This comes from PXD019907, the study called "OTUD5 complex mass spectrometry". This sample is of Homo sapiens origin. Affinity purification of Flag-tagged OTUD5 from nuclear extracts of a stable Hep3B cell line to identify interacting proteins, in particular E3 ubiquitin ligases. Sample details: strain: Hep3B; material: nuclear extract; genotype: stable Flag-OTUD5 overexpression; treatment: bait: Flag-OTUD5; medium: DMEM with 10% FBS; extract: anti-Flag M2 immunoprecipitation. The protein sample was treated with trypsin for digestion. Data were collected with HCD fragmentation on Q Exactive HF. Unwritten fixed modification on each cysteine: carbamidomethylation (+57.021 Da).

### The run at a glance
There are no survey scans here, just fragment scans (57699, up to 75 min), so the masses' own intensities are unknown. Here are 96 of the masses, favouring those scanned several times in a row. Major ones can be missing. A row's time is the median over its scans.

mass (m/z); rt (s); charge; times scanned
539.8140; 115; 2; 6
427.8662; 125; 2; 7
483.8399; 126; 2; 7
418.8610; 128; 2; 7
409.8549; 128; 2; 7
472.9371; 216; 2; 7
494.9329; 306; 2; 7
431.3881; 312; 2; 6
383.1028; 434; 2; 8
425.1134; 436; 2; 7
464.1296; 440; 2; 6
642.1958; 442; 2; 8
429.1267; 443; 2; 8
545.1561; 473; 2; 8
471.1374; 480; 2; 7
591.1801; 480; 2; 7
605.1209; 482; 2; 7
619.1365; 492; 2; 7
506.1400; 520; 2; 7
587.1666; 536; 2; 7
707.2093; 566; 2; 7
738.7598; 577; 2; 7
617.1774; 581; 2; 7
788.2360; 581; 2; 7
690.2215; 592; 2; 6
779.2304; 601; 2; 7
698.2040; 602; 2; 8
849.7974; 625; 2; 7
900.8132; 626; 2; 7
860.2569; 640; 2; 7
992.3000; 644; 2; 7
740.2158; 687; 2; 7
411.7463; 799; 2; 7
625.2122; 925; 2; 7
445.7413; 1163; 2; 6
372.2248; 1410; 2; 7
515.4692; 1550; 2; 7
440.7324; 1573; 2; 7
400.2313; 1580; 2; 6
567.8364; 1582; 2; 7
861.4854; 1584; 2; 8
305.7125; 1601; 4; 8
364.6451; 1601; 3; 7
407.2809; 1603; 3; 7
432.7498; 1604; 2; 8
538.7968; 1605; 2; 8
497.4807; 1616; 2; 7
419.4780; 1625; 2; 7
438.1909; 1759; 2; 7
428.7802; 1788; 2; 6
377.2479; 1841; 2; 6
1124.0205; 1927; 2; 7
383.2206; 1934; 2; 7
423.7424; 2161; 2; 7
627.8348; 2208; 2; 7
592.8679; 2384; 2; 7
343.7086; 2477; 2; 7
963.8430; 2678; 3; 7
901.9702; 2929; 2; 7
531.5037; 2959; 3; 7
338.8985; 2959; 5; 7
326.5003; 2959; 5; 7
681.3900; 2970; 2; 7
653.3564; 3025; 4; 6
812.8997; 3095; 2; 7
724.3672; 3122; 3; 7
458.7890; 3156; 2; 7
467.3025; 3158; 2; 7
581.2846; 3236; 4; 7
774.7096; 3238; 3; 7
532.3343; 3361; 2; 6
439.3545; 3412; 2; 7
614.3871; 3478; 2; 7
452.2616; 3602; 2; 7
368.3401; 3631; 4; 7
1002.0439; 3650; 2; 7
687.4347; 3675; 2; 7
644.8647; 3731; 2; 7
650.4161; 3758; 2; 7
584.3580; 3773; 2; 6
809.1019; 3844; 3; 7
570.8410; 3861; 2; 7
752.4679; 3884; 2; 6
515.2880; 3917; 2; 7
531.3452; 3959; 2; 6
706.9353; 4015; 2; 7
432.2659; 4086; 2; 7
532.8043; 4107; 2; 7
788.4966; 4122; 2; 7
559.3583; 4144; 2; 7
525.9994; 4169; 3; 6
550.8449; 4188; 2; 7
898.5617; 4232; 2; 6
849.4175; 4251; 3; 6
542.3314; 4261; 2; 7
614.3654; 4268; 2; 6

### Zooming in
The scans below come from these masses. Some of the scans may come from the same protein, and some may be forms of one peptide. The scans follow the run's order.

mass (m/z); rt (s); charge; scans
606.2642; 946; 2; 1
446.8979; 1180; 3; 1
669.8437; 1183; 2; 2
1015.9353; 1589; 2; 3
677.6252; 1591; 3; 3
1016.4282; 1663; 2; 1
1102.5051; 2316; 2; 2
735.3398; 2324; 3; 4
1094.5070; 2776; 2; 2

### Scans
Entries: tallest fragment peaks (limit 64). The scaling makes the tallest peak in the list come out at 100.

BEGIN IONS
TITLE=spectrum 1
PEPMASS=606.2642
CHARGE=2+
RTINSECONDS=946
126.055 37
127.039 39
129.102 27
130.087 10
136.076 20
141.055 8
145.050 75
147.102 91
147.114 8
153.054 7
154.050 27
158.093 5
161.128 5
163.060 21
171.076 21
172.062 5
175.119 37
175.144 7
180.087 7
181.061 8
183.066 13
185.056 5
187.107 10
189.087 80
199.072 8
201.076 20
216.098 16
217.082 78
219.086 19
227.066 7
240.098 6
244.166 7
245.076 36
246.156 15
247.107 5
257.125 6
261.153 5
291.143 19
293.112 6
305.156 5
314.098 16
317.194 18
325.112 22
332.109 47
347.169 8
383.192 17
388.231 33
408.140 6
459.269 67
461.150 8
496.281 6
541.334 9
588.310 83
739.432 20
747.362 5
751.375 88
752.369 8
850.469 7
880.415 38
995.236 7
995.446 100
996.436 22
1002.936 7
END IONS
Fragment matches:
m/z 175.119: y1 +R
m/z 246.156: y2 +A
m/z 317.194: y3 +A
m/z 388.231: y4 +A
m/z 459.269: y5 +A
m/z 588.310: y6 +E
m/z 751.375: y7 +Y
m/z 880.415: y8 +E
m/z 995.446: y9 +D
m/z 217.082: b2 +SE
m/z 332.109: b3 +D
m/z 461.150: b4 +E
m/z 158.093: y1-NH3
m/z 199.072: b2-H2O
m/z 314.098: b3-H2O
m/z 189.087: a2
m/z 227.066: int(ED-H2O)
m/z 245.076: int(ED)
m/z 293.112: int(EY)
m/z 408.140: int(DEY)
m/z 136.076: imm. Y
Likeliest peptide: SEDEYEAAAAR
Reliability: 99%
Protein: OTU domain-containing protein 5 (OTUD5, Q96G74)

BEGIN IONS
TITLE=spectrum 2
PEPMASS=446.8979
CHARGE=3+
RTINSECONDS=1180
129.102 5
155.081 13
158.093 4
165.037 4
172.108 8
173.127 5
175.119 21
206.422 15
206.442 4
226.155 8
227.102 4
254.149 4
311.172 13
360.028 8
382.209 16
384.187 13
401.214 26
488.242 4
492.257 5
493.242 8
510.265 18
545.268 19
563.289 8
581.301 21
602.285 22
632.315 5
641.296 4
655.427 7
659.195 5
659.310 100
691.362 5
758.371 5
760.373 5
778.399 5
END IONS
Fragment matches:
m/z 175.119: y1 +R
m/z 401.214: y3 +PE
m/z 488.242: y4 +S
m/z 545.268: y5 +G
m/z 602.285: y6 +G
m/z 659.310: y7 +G
m/z 758.371: y8 +V
m/z 510.265: b6
m/z 581.301: b7 +A
m/z 158.093: y1-NH3
m/z 384.187: y3-NH3
m/z 641.296: y7-H2O
m/z 492.257: b6-H2O
m/z 493.242: b6-NH3
m/z 563.289: b7-H2O
m/z 172.108: a2
m/z 155.081: int(PG)
m/z 227.102: int(PE)
m/z 254.149: int(PGV)
m/z 311.172: int(PGVG)
m/z 382.209: int(PGVGA)
Likeliest peptide: QAPGVGAVGGGSPER
Reliability: 99%
Protein: OTU domain-containing protein 5 (OTUD5, Q96G74)

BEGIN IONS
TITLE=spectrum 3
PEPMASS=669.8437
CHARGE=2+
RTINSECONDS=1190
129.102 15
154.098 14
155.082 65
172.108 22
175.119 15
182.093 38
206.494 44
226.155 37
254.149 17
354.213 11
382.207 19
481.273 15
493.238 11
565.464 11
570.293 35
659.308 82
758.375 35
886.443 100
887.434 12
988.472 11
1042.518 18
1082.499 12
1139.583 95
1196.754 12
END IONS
Same neutral mass as scan 2, at another charge and at about the same time. Shared peaks include that scan's y1, y7 and y8.
Fragment matches:
m/z 175.119: y1 +R
m/z 659.308: y7
m/z 758.375: y8 +V
m/z 886.443: y10 +GA
m/z 1042.518: y12 +GV
m/z 1139.583: y13 +P
m/z 570.293: y13++
m/z 182.093: b2-H2O
m/z 493.238: b6-NH3
m/z 172.108: a2
m/z 155.082: int(PG)
m/z 254.149: int(PGV)
m/z 382.207: int(PGVGA)
m/z 481.273: int(PGVGAV)
Likeliest peptide: QAPGVGAVGGGSPER
Reliability: 90%
Protein: OTU domain-containing protein 5 (OTUD5, Q96G74)

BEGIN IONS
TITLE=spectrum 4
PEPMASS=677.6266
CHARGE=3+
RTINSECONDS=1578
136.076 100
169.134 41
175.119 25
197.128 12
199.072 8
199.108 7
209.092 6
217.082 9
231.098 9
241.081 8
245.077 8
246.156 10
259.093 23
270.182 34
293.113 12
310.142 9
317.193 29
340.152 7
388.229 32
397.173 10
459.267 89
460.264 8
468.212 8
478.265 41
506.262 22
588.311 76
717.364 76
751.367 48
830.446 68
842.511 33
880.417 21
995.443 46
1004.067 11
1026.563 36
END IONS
Relative to scan 1, the neutral mass is about 819.34 Da heavier. Recurring here: scan 1's y2, y3, y4, y5, y6, y7, y8 and y9.
Fragment matches:
m/z 175.119: y1 +R
m/z 246.156: y2 +A
m/z 317.193: y3 +A
m/z 388.229: y4 +A
m/z 459.267: y5 +A
m/z 588.311: y6 +E
m/z 751.367: y7 +Y
m/z 880.417: y8 +E
m/z 995.443: y9 +D
m/z 259.093: b2 +EE
m/z 241.081: b2-H2O
m/z 340.152: b3-H2O
m/z 397.173: b4-H2O
m/z 468.212: b5-H2O
m/z 231.098: a2
m/z 199.072: int(SE-H2O)
m/z 217.082: int(SE)
m/z 245.077: int(ED)
m/z 293.113: int(EY)
m/z 136.076: imm. Y
Likeliest peptide: EEVGAGYNSEDEYEAAAAR
Reliability: 99%
Protein: OTU domain-containing protein 5 (OTUD5, Q96G74)

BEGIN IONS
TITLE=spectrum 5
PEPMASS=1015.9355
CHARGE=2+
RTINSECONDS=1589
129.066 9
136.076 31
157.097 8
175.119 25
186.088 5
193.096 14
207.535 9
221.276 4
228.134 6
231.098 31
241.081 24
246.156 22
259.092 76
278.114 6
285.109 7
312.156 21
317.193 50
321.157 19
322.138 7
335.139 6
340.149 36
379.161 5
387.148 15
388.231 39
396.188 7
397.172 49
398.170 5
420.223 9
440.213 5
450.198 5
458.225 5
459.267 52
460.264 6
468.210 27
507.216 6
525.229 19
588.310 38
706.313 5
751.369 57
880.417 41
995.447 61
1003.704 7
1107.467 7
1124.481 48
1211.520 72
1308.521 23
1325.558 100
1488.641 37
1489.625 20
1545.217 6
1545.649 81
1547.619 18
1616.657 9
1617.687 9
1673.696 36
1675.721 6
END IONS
The same neutral mass as scan 4, in a different charge state and at about the same time. Shared peaks include that scan's y2, y3, y4, y5, y6, y7, y8 and y9.
Fragment matches:
m/z 175.119: y1 +R
m/z 246.156: y2 +A
m/z 317.193: y3 +A
m/z 388.231: y4 +A
m/z 459.267: y5 +A
m/z 588.310: y6 +E
m/z 751.369: y7 +Y
m/z 880.417: y8 +E
m/z 995.447: y9 +D
m/z 1124.481: y10 +E
m/z 1211.520: y11 +S
m/z 1325.558: y12 +N
m/z 1545.649: y14 +GY
m/z 1673.696: y16 +GA
m/z 259.092: b2 +EE
m/z 1107.467: y10-NH3
m/z 1308.521: y12-NH3
m/z 241.081: b2-H2O
m/z 340.149: b3-H2O
m/z 397.172: b4-H2O
m/z 468.210: b5-H2O
m/z 525.229: b6-H2O
m/z 231.098: a2
m/z 129.066: int(GA)
m/z 157.097: int(VG)
m/z 186.088: int(GAG)
m/z 228.134: int(VGA)
m/z 278.114: int(YN)
m/z 136.076: imm. Y
Likeliest peptide: EEVGAGYNSEDEYEAAAAR
Reliability: 99%
Protein: OTU domain-containing protein 5 (OTUD5, Q96G74)

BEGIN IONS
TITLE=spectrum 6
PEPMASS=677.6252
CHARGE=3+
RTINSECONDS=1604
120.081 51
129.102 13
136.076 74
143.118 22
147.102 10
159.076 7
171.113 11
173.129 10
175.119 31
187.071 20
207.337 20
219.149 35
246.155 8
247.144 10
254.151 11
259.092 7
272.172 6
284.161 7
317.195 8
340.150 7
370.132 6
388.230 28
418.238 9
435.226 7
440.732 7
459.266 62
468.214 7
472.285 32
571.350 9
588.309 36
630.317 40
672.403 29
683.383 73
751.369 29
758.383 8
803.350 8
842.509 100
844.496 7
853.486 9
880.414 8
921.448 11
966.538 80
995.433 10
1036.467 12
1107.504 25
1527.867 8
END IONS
Same neutral mass as scan 5, in a different charge state and at about the same time. Recurring here: that scan's y2, y3, y4, y5, y6, y7, y8 and y9.
Fragment matches:
m/z 175.119: y1 +R
m/z 246.155: y2 +A
m/z 317.195: y3 +A
m/z 388.230: y4 +A
m/z 459.266: y5 +A
m/z 588.309: y6 +E
m/z 751.369: y7 +Y
m/z 880.414: y8 +E
m/z 995.433: y9 +D
m/z 259.092: b2 +EE
m/z 340.150: b3-H2O
m/z 136.076: imm. Y
Likeliest peptide: EEVGAGYNSEDEYEAAAAR
Reliability: 99%
Protein: OTU domain-containing protein 5 (OTUD5, Q96G74)

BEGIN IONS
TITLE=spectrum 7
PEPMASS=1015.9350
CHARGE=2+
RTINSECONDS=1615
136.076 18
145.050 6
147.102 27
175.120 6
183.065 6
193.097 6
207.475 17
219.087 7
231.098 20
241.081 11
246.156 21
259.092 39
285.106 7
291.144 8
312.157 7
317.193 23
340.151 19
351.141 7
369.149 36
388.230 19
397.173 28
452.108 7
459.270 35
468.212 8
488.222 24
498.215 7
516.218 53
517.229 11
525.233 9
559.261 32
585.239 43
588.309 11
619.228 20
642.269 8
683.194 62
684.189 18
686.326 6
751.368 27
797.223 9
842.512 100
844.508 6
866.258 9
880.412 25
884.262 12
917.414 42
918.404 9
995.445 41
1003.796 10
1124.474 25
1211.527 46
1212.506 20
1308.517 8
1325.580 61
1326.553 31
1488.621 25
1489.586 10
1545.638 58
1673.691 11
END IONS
Same precursor as scan 5 and at about the same time. Recurring here: that scan's y7, y8, y9, y10, y11, y12, y14 and y16.
Fragment matches:
m/z 175.120: y1 +R
m/z 246.156: y2 +A
m/z 317.193: y3 +A
m/z 388.230: y4 +A
m/z 459.270: y5 +A
m/z 588.309: y6 +E
m/z 751.368: y7 +Y
m/z 880.412: y8 +E
m/z 995.445: y9 +D
m/z 1124.474: y10 +E
m/z 1211.527: y11 +S
m/z 1325.580: y12 +N
m/z 1488.621: y13 +Y
m/z 1545.638: y14 +G
m/z 1673.691: y16 +GA
m/z 259.092: b2 +EE
m/z 1308.517: y12-NH3
m/z 241.081: b2-H2O
m/z 340.151: b3-H2O
m/z 397.173: b4-H2O
m/z 468.212: b5-H2O
m/z 525.233: b6-H2O
m/z 231.098: a2
m/z 136.076: imm. Y
Likeliest peptide: EEVGAGYNSEDEYEAAAAR
Reliability: 99%
Protein: OTU domain-containing protein 5 (OTUD5, Q96G74)

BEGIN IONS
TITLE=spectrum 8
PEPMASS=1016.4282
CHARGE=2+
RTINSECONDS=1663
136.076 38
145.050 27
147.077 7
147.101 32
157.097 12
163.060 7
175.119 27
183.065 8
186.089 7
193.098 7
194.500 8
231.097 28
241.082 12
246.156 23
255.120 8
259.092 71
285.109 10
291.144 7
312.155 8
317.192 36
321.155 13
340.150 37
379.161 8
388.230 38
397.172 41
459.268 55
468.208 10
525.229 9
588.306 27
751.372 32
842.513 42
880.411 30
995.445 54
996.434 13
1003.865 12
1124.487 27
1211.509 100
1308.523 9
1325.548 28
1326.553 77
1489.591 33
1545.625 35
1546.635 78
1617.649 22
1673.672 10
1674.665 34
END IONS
Relative to scan 4, the neutral mass is about 0.98 Da heavier. Shared peaks include scan 4's y2, y3, y4, y5, y6, y7, y8 and y9.
Fragment matches:
m/z 175.119: y1 +R
m/z 246.156: y2 +A
m/z 317.192: y3 +A
m/z 388.230: y4 +A
m/z 459.268: y5 +A
m/z 588.306: y6 +E
m/z 751.372: y7 +Y
m/z 880.411: y8 +E
m/z 995.445: y9 +D
m/z 1124.487: y10 +E
m/z 1211.509: y11 +S
m/z 1326.553: y12 +N(deam)
m/z 1489.591: y13 +Y
m/z 1546.635: y14 +G
m/z 1617.649: y15 +A
m/z 1674.665: y16 +G
m/z 259.092: b2 +EE
m/z 1308.523: y12-H2O
m/z 241.082: b2-H2O
m/z 340.150: b3-H2O
m/z 397.172: b4-H2O
m/z 468.208: b5-H2O
m/z 525.229: b6-H2O
m/z 231.097: a2
m/z 157.097: int(VG)
m/z 186.089: int(GAG)
m/z 136.076: imm. Y
Likeliest peptide: EEVGAGYN(deam)SEDEYEAAAAR
Reliability: 98%
Protein: OTU domain-containing protein 5 (OTUD5, Q96G74)

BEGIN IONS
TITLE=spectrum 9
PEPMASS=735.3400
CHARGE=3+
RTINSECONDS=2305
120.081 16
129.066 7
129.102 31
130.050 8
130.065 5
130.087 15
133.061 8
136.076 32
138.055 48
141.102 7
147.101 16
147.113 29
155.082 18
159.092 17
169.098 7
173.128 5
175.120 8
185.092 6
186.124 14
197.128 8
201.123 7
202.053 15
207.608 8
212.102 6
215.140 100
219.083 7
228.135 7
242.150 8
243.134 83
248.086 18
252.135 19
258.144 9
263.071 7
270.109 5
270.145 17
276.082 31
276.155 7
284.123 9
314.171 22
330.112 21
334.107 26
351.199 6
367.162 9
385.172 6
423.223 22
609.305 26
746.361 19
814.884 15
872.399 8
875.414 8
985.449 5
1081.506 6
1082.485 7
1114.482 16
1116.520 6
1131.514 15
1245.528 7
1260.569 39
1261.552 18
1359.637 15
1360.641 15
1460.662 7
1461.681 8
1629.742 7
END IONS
Fragment matches:
m/z 147.113: y1 +K
m/z 276.155: y2 +E
m/z 423.223: y3 +F
m/z 609.305: y4 +W
m/z 746.361: y5 +H
m/z 875.414: y6 +E
m/z 1131.514: y8 +QQ
m/z 1260.569: y9 +E
m/z 1359.637: y10 +V
m/z 1460.662: y11 +T
m/z 814.884: y13++ +PA
m/z 872.399: y14++ +D
m/z 243.134: b2 +IE
m/z 314.171: b3 +A
m/z 129.102: y1-H2O
m/z 130.087: y1-NH3
m/z 258.144: y2-H2O
m/z 985.449: y7-H2O
m/z 1114.482: y8-NH3
m/z 215.140: a2
m/z 141.102: int(PA-CO)
m/z 169.098: int(PA)
m/z 173.128: int(TV-CO)
m/z 201.123: int(TV)
m/z 252.135: int(PAT-H2O)
m/z 263.071: int(M(ox)D)
m/z 270.145: int(PAT)
m/z 284.123: int(DPA)
m/z 334.107: int(AM(ox)D)
m/z 385.172: int(DPAT)
m/z 120.081: imm. F
m/z 159.092: imm. W
m/z 1360.641: y10 13C
Likeliest peptide: IEAM(ox)DPATVEQQEHWFEK
Reliability: 99%
Protein: OTU domain-containing protein 5 (OTUD5, Q96G74)

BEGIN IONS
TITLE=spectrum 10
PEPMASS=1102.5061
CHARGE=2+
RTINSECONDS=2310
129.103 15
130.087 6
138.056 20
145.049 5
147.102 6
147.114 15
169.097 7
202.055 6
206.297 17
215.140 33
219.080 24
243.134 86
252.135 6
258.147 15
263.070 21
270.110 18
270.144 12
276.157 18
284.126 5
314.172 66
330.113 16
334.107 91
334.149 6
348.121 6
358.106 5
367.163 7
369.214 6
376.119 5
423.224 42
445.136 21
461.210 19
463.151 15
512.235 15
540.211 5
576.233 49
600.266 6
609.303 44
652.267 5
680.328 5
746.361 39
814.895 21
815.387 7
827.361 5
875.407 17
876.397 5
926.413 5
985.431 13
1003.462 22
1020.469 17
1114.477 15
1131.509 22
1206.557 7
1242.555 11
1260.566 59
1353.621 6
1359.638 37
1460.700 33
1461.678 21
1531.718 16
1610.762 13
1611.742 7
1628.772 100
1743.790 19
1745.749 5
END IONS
The same neutral mass as scan 9, at another charge and at about the same time. Shared peaks include that scan's y3, y4, y5, y6, y8, y9, y10 and y13++.
Fragment matches:
m/z 147.114: y1 +K
m/z 276.157: y2 +E
m/z 423.224: y3 +F
m/z 609.303: y4 +W
m/z 746.361: y5 +H
m/z 875.407: y6 +E
m/z 1003.462: y7 +Q
m/z 1131.509: y8 +Q
m/z 1260.566: y9 +E
m/z 1359.638: y10 +V
m/z 680.328: y10++
m/z 1460.700: y11 +T
m/z 1531.718: y12 +A
m/z 1628.772: y13 +P
m/z 814.895: y13++
m/z 1743.790: y14 +D
m/z 243.134: b2 +IE
m/z 314.172: b3 +A
m/z 461.210: b4 +M(ox)
m/z 576.233: b5 +D
m/z 129.103: y1-H2O
m/z 130.087: y1-NH3
m/z 258.147: y2-H2O
m/z 1242.555: y9-H2O
m/z 1610.762: y13-H2O
m/z 1611.742: y13-NH3
m/z 512.235: b5-CH4SO
m/z 827.361: b8-H2O
m/z 215.140: a2
m/z 169.097: int(PA)
m/z 219.080: int(AM(ox))
m/z 252.135: int(PAT-H2O)
m/z 263.070: int(M(ox)D)
m/z 270.144: int(PAT)
m/z 284.126: int(DPA)
m/z 330.113: int(EAM(ox)-H2O)
m/z 334.107: int(AM(ox)D)
m/z 348.121: int(EAM(ox))
m/z 369.214: int(PATV)
m/z 463.151: int(EAM(ox)D)
Likeliest peptide: IEAM(ox)DPATVEQQEHWFEK
Reliability: 99%
Protein: OTU domain-containing protein 5 (OTUD5, Q96G74)

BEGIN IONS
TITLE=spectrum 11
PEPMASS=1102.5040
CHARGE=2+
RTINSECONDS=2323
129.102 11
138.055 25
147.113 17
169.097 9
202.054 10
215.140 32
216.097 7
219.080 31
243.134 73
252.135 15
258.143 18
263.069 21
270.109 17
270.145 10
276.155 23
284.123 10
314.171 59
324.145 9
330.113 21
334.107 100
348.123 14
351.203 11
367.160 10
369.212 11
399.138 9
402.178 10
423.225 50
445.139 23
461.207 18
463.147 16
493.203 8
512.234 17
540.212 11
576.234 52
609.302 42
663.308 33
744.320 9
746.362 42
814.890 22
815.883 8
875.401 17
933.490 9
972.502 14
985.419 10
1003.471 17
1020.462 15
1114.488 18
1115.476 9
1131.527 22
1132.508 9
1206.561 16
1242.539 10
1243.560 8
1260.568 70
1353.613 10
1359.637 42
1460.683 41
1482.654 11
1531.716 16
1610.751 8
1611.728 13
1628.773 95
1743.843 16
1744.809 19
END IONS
Same precursor as scan 10 and at about the same time. The peaks in common include that scan's y7, y8, y9, y10, y11, y12, y13 and y13++.
Fragment matches:
m/z 147.113: y1 +K
m/z 276.155: y2 +E
m/z 423.225: y3 +F
m/z 609.302: y4 +W
m/z 746.362: y5 +H
m/z 875.401: y6 +E
m/z 1003.471: y7 +Q
m/z 1131.527: y8 +Q
m/z 1260.568: y9 +E
m/z 1359.637: y10 +V
m/z 1460.683: y11 +T
m/z 1531.716: y12 +A
m/z 1628.773: y13 +P
m/z 814.890: y13++
m/z 243.134: b2 +IE
m/z 314.171: b3 +A
m/z 461.207: b4 +M(ox)
m/z 576.234: b5 +D
m/z 744.320: b7 +PA
m/z 129.102: y1-H2O
m/z 258.143: y2-H2O
m/z 1114.488: y8-NH3
m/z 1610.751: y13-H2O
m/z 512.234: b5-CH4SO
m/z 215.140: a2
m/z 169.097: int(PA)
m/z 219.080: int(AM(ox))
m/z 252.135: int(PAT-H2O)
m/z 263.069: int(M(ox)D)
m/z 270.145: int(PAT)
m/z 284.123: int(DPA)
m/z 324.145: int(HW)
m/z 330.113: int(EAM(ox)-H2O)
m/z 334.107: int(AM(ox)D)
m/z 348.123: int(EAM(ox))
m/z 369.212: int(PATV)
m/z 463.147: int(EAM(ox)D)
Likeliest peptide: IEAM(ox)DPATVEQQEHWFEK
Reliability: 99%
Protein: OTU domain-containing protein 5 (OTUD5, Q96G74)

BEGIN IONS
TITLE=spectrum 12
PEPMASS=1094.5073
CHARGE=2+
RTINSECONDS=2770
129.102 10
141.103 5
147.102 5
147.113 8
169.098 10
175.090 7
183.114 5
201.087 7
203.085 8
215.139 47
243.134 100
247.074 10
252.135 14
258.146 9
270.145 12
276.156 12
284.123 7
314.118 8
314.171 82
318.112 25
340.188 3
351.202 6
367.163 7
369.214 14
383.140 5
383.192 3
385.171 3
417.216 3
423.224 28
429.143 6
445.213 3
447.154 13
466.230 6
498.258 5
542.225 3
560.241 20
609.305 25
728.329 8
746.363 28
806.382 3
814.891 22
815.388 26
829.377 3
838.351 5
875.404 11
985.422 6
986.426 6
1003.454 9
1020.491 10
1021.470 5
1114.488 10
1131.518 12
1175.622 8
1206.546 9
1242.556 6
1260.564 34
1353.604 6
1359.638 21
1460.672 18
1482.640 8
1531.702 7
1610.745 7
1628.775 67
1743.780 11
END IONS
Compared with scan 11, this peptide measures about 15.99 Da lighter. Recurring here: that scan's y7, y8, y9, y10, y11, y12, y13 and y13++. Shifted by that mass: that scan's b4 to 445.213, b5 to 560.241, b7 to 728.329.
Fragment matches:
m/z 147.113: y1 +K
m/z 276.156: y2 +E
m/z 423.224: y3 +F
m/z 609.305: y4 +W
m/z 746.363: y5 +H
m/z 875.404: y6 +E
m/z 1003.454: y7 +Q
m/z 1131.518: y8 +Q
m/z 1260.564: y9 +E
m/z 1359.638: y10 +V
m/z 1460.672: y11 +T
m/z 1531.702: y12 +A
m/z 1628.775: y13 +P
m/z 814.891: y13++
m/z 1743.780: y14 +D
m/z 243.134: b2 +IE
m/z 314.171: b3 +A
m/z 445.213: b4 +M
m/z 560.241: b5 +D
m/z 728.329: b7 +PA
m/z 829.377: b8 +T
m/z 129.102: y1-H2O
m/z 258.146: y2-H2O
m/z 986.426: y7-NH3
m/z 1114.488: y8-NH3
m/z 1242.556: y9-H2O
m/z 1610.745: y13-H2O
m/z 806.382: y13-NH3++
m/z 542.225: b5-H2O
m/z 215.139: a2
m/z 417.216: a4
m/z 141.103: int(PA-CO)
m/z 169.098: int(PA)
m/z 175.090: int(AM-CO)
m/z 201.087: int(EA)
m/z 203.085: int(AM)
m/z 247.074: int(MD)
m/z 252.135: int(PAT-H2O)
m/z 270.145: int(PAT)
m/z 284.123: int(DPA)
m/z 318.112: int(AMD)
m/z 369.214: int(PATV)
m/z 385.171: int(DPAT)
m/z 447.154: int(EAMD)
m/z 498.258: int(PATVE)
m/z 815.388: y13++ 13C
Likeliest peptide: IEAMDPATVEQQEHWFEK
Reliability: 99%
Protein: OTU domain-containing protein 5 (OTUD5, Q96G74)

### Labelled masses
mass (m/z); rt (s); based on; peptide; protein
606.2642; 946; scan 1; SEDEYEAAAAR; OTUD5
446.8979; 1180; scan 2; QAPGVGAVGGGSPER; OTUD5
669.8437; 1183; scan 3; QAPGVGAVGGGSPER; OTUD5
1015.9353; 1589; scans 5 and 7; EEVGAGYNSEDEYEAAAAR; OTUD5
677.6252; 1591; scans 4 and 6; EEVGAGYNSEDEYEAAAAR; OTUD5
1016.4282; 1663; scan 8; EEVGAGYN(deam)SEDEYEAAAAR; OTUD5
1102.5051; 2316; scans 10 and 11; IEAM(ox)DPATVEQQEHWFEK; OTUD5
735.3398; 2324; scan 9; IEAM(ox)DPATVEQQEHWFEK; OTUD5
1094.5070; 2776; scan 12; IEAMDPATVEQQEHWFEK; OTUD5

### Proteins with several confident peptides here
- Scans 1, 2, 3, 4, 5, 6, 7, 8, 9, 10, 11 and 12: 4 peptides of OTU domain-containing protein 5 (OTUD5, Q96G74). These scans cover residues 154-205 of its 571 residues.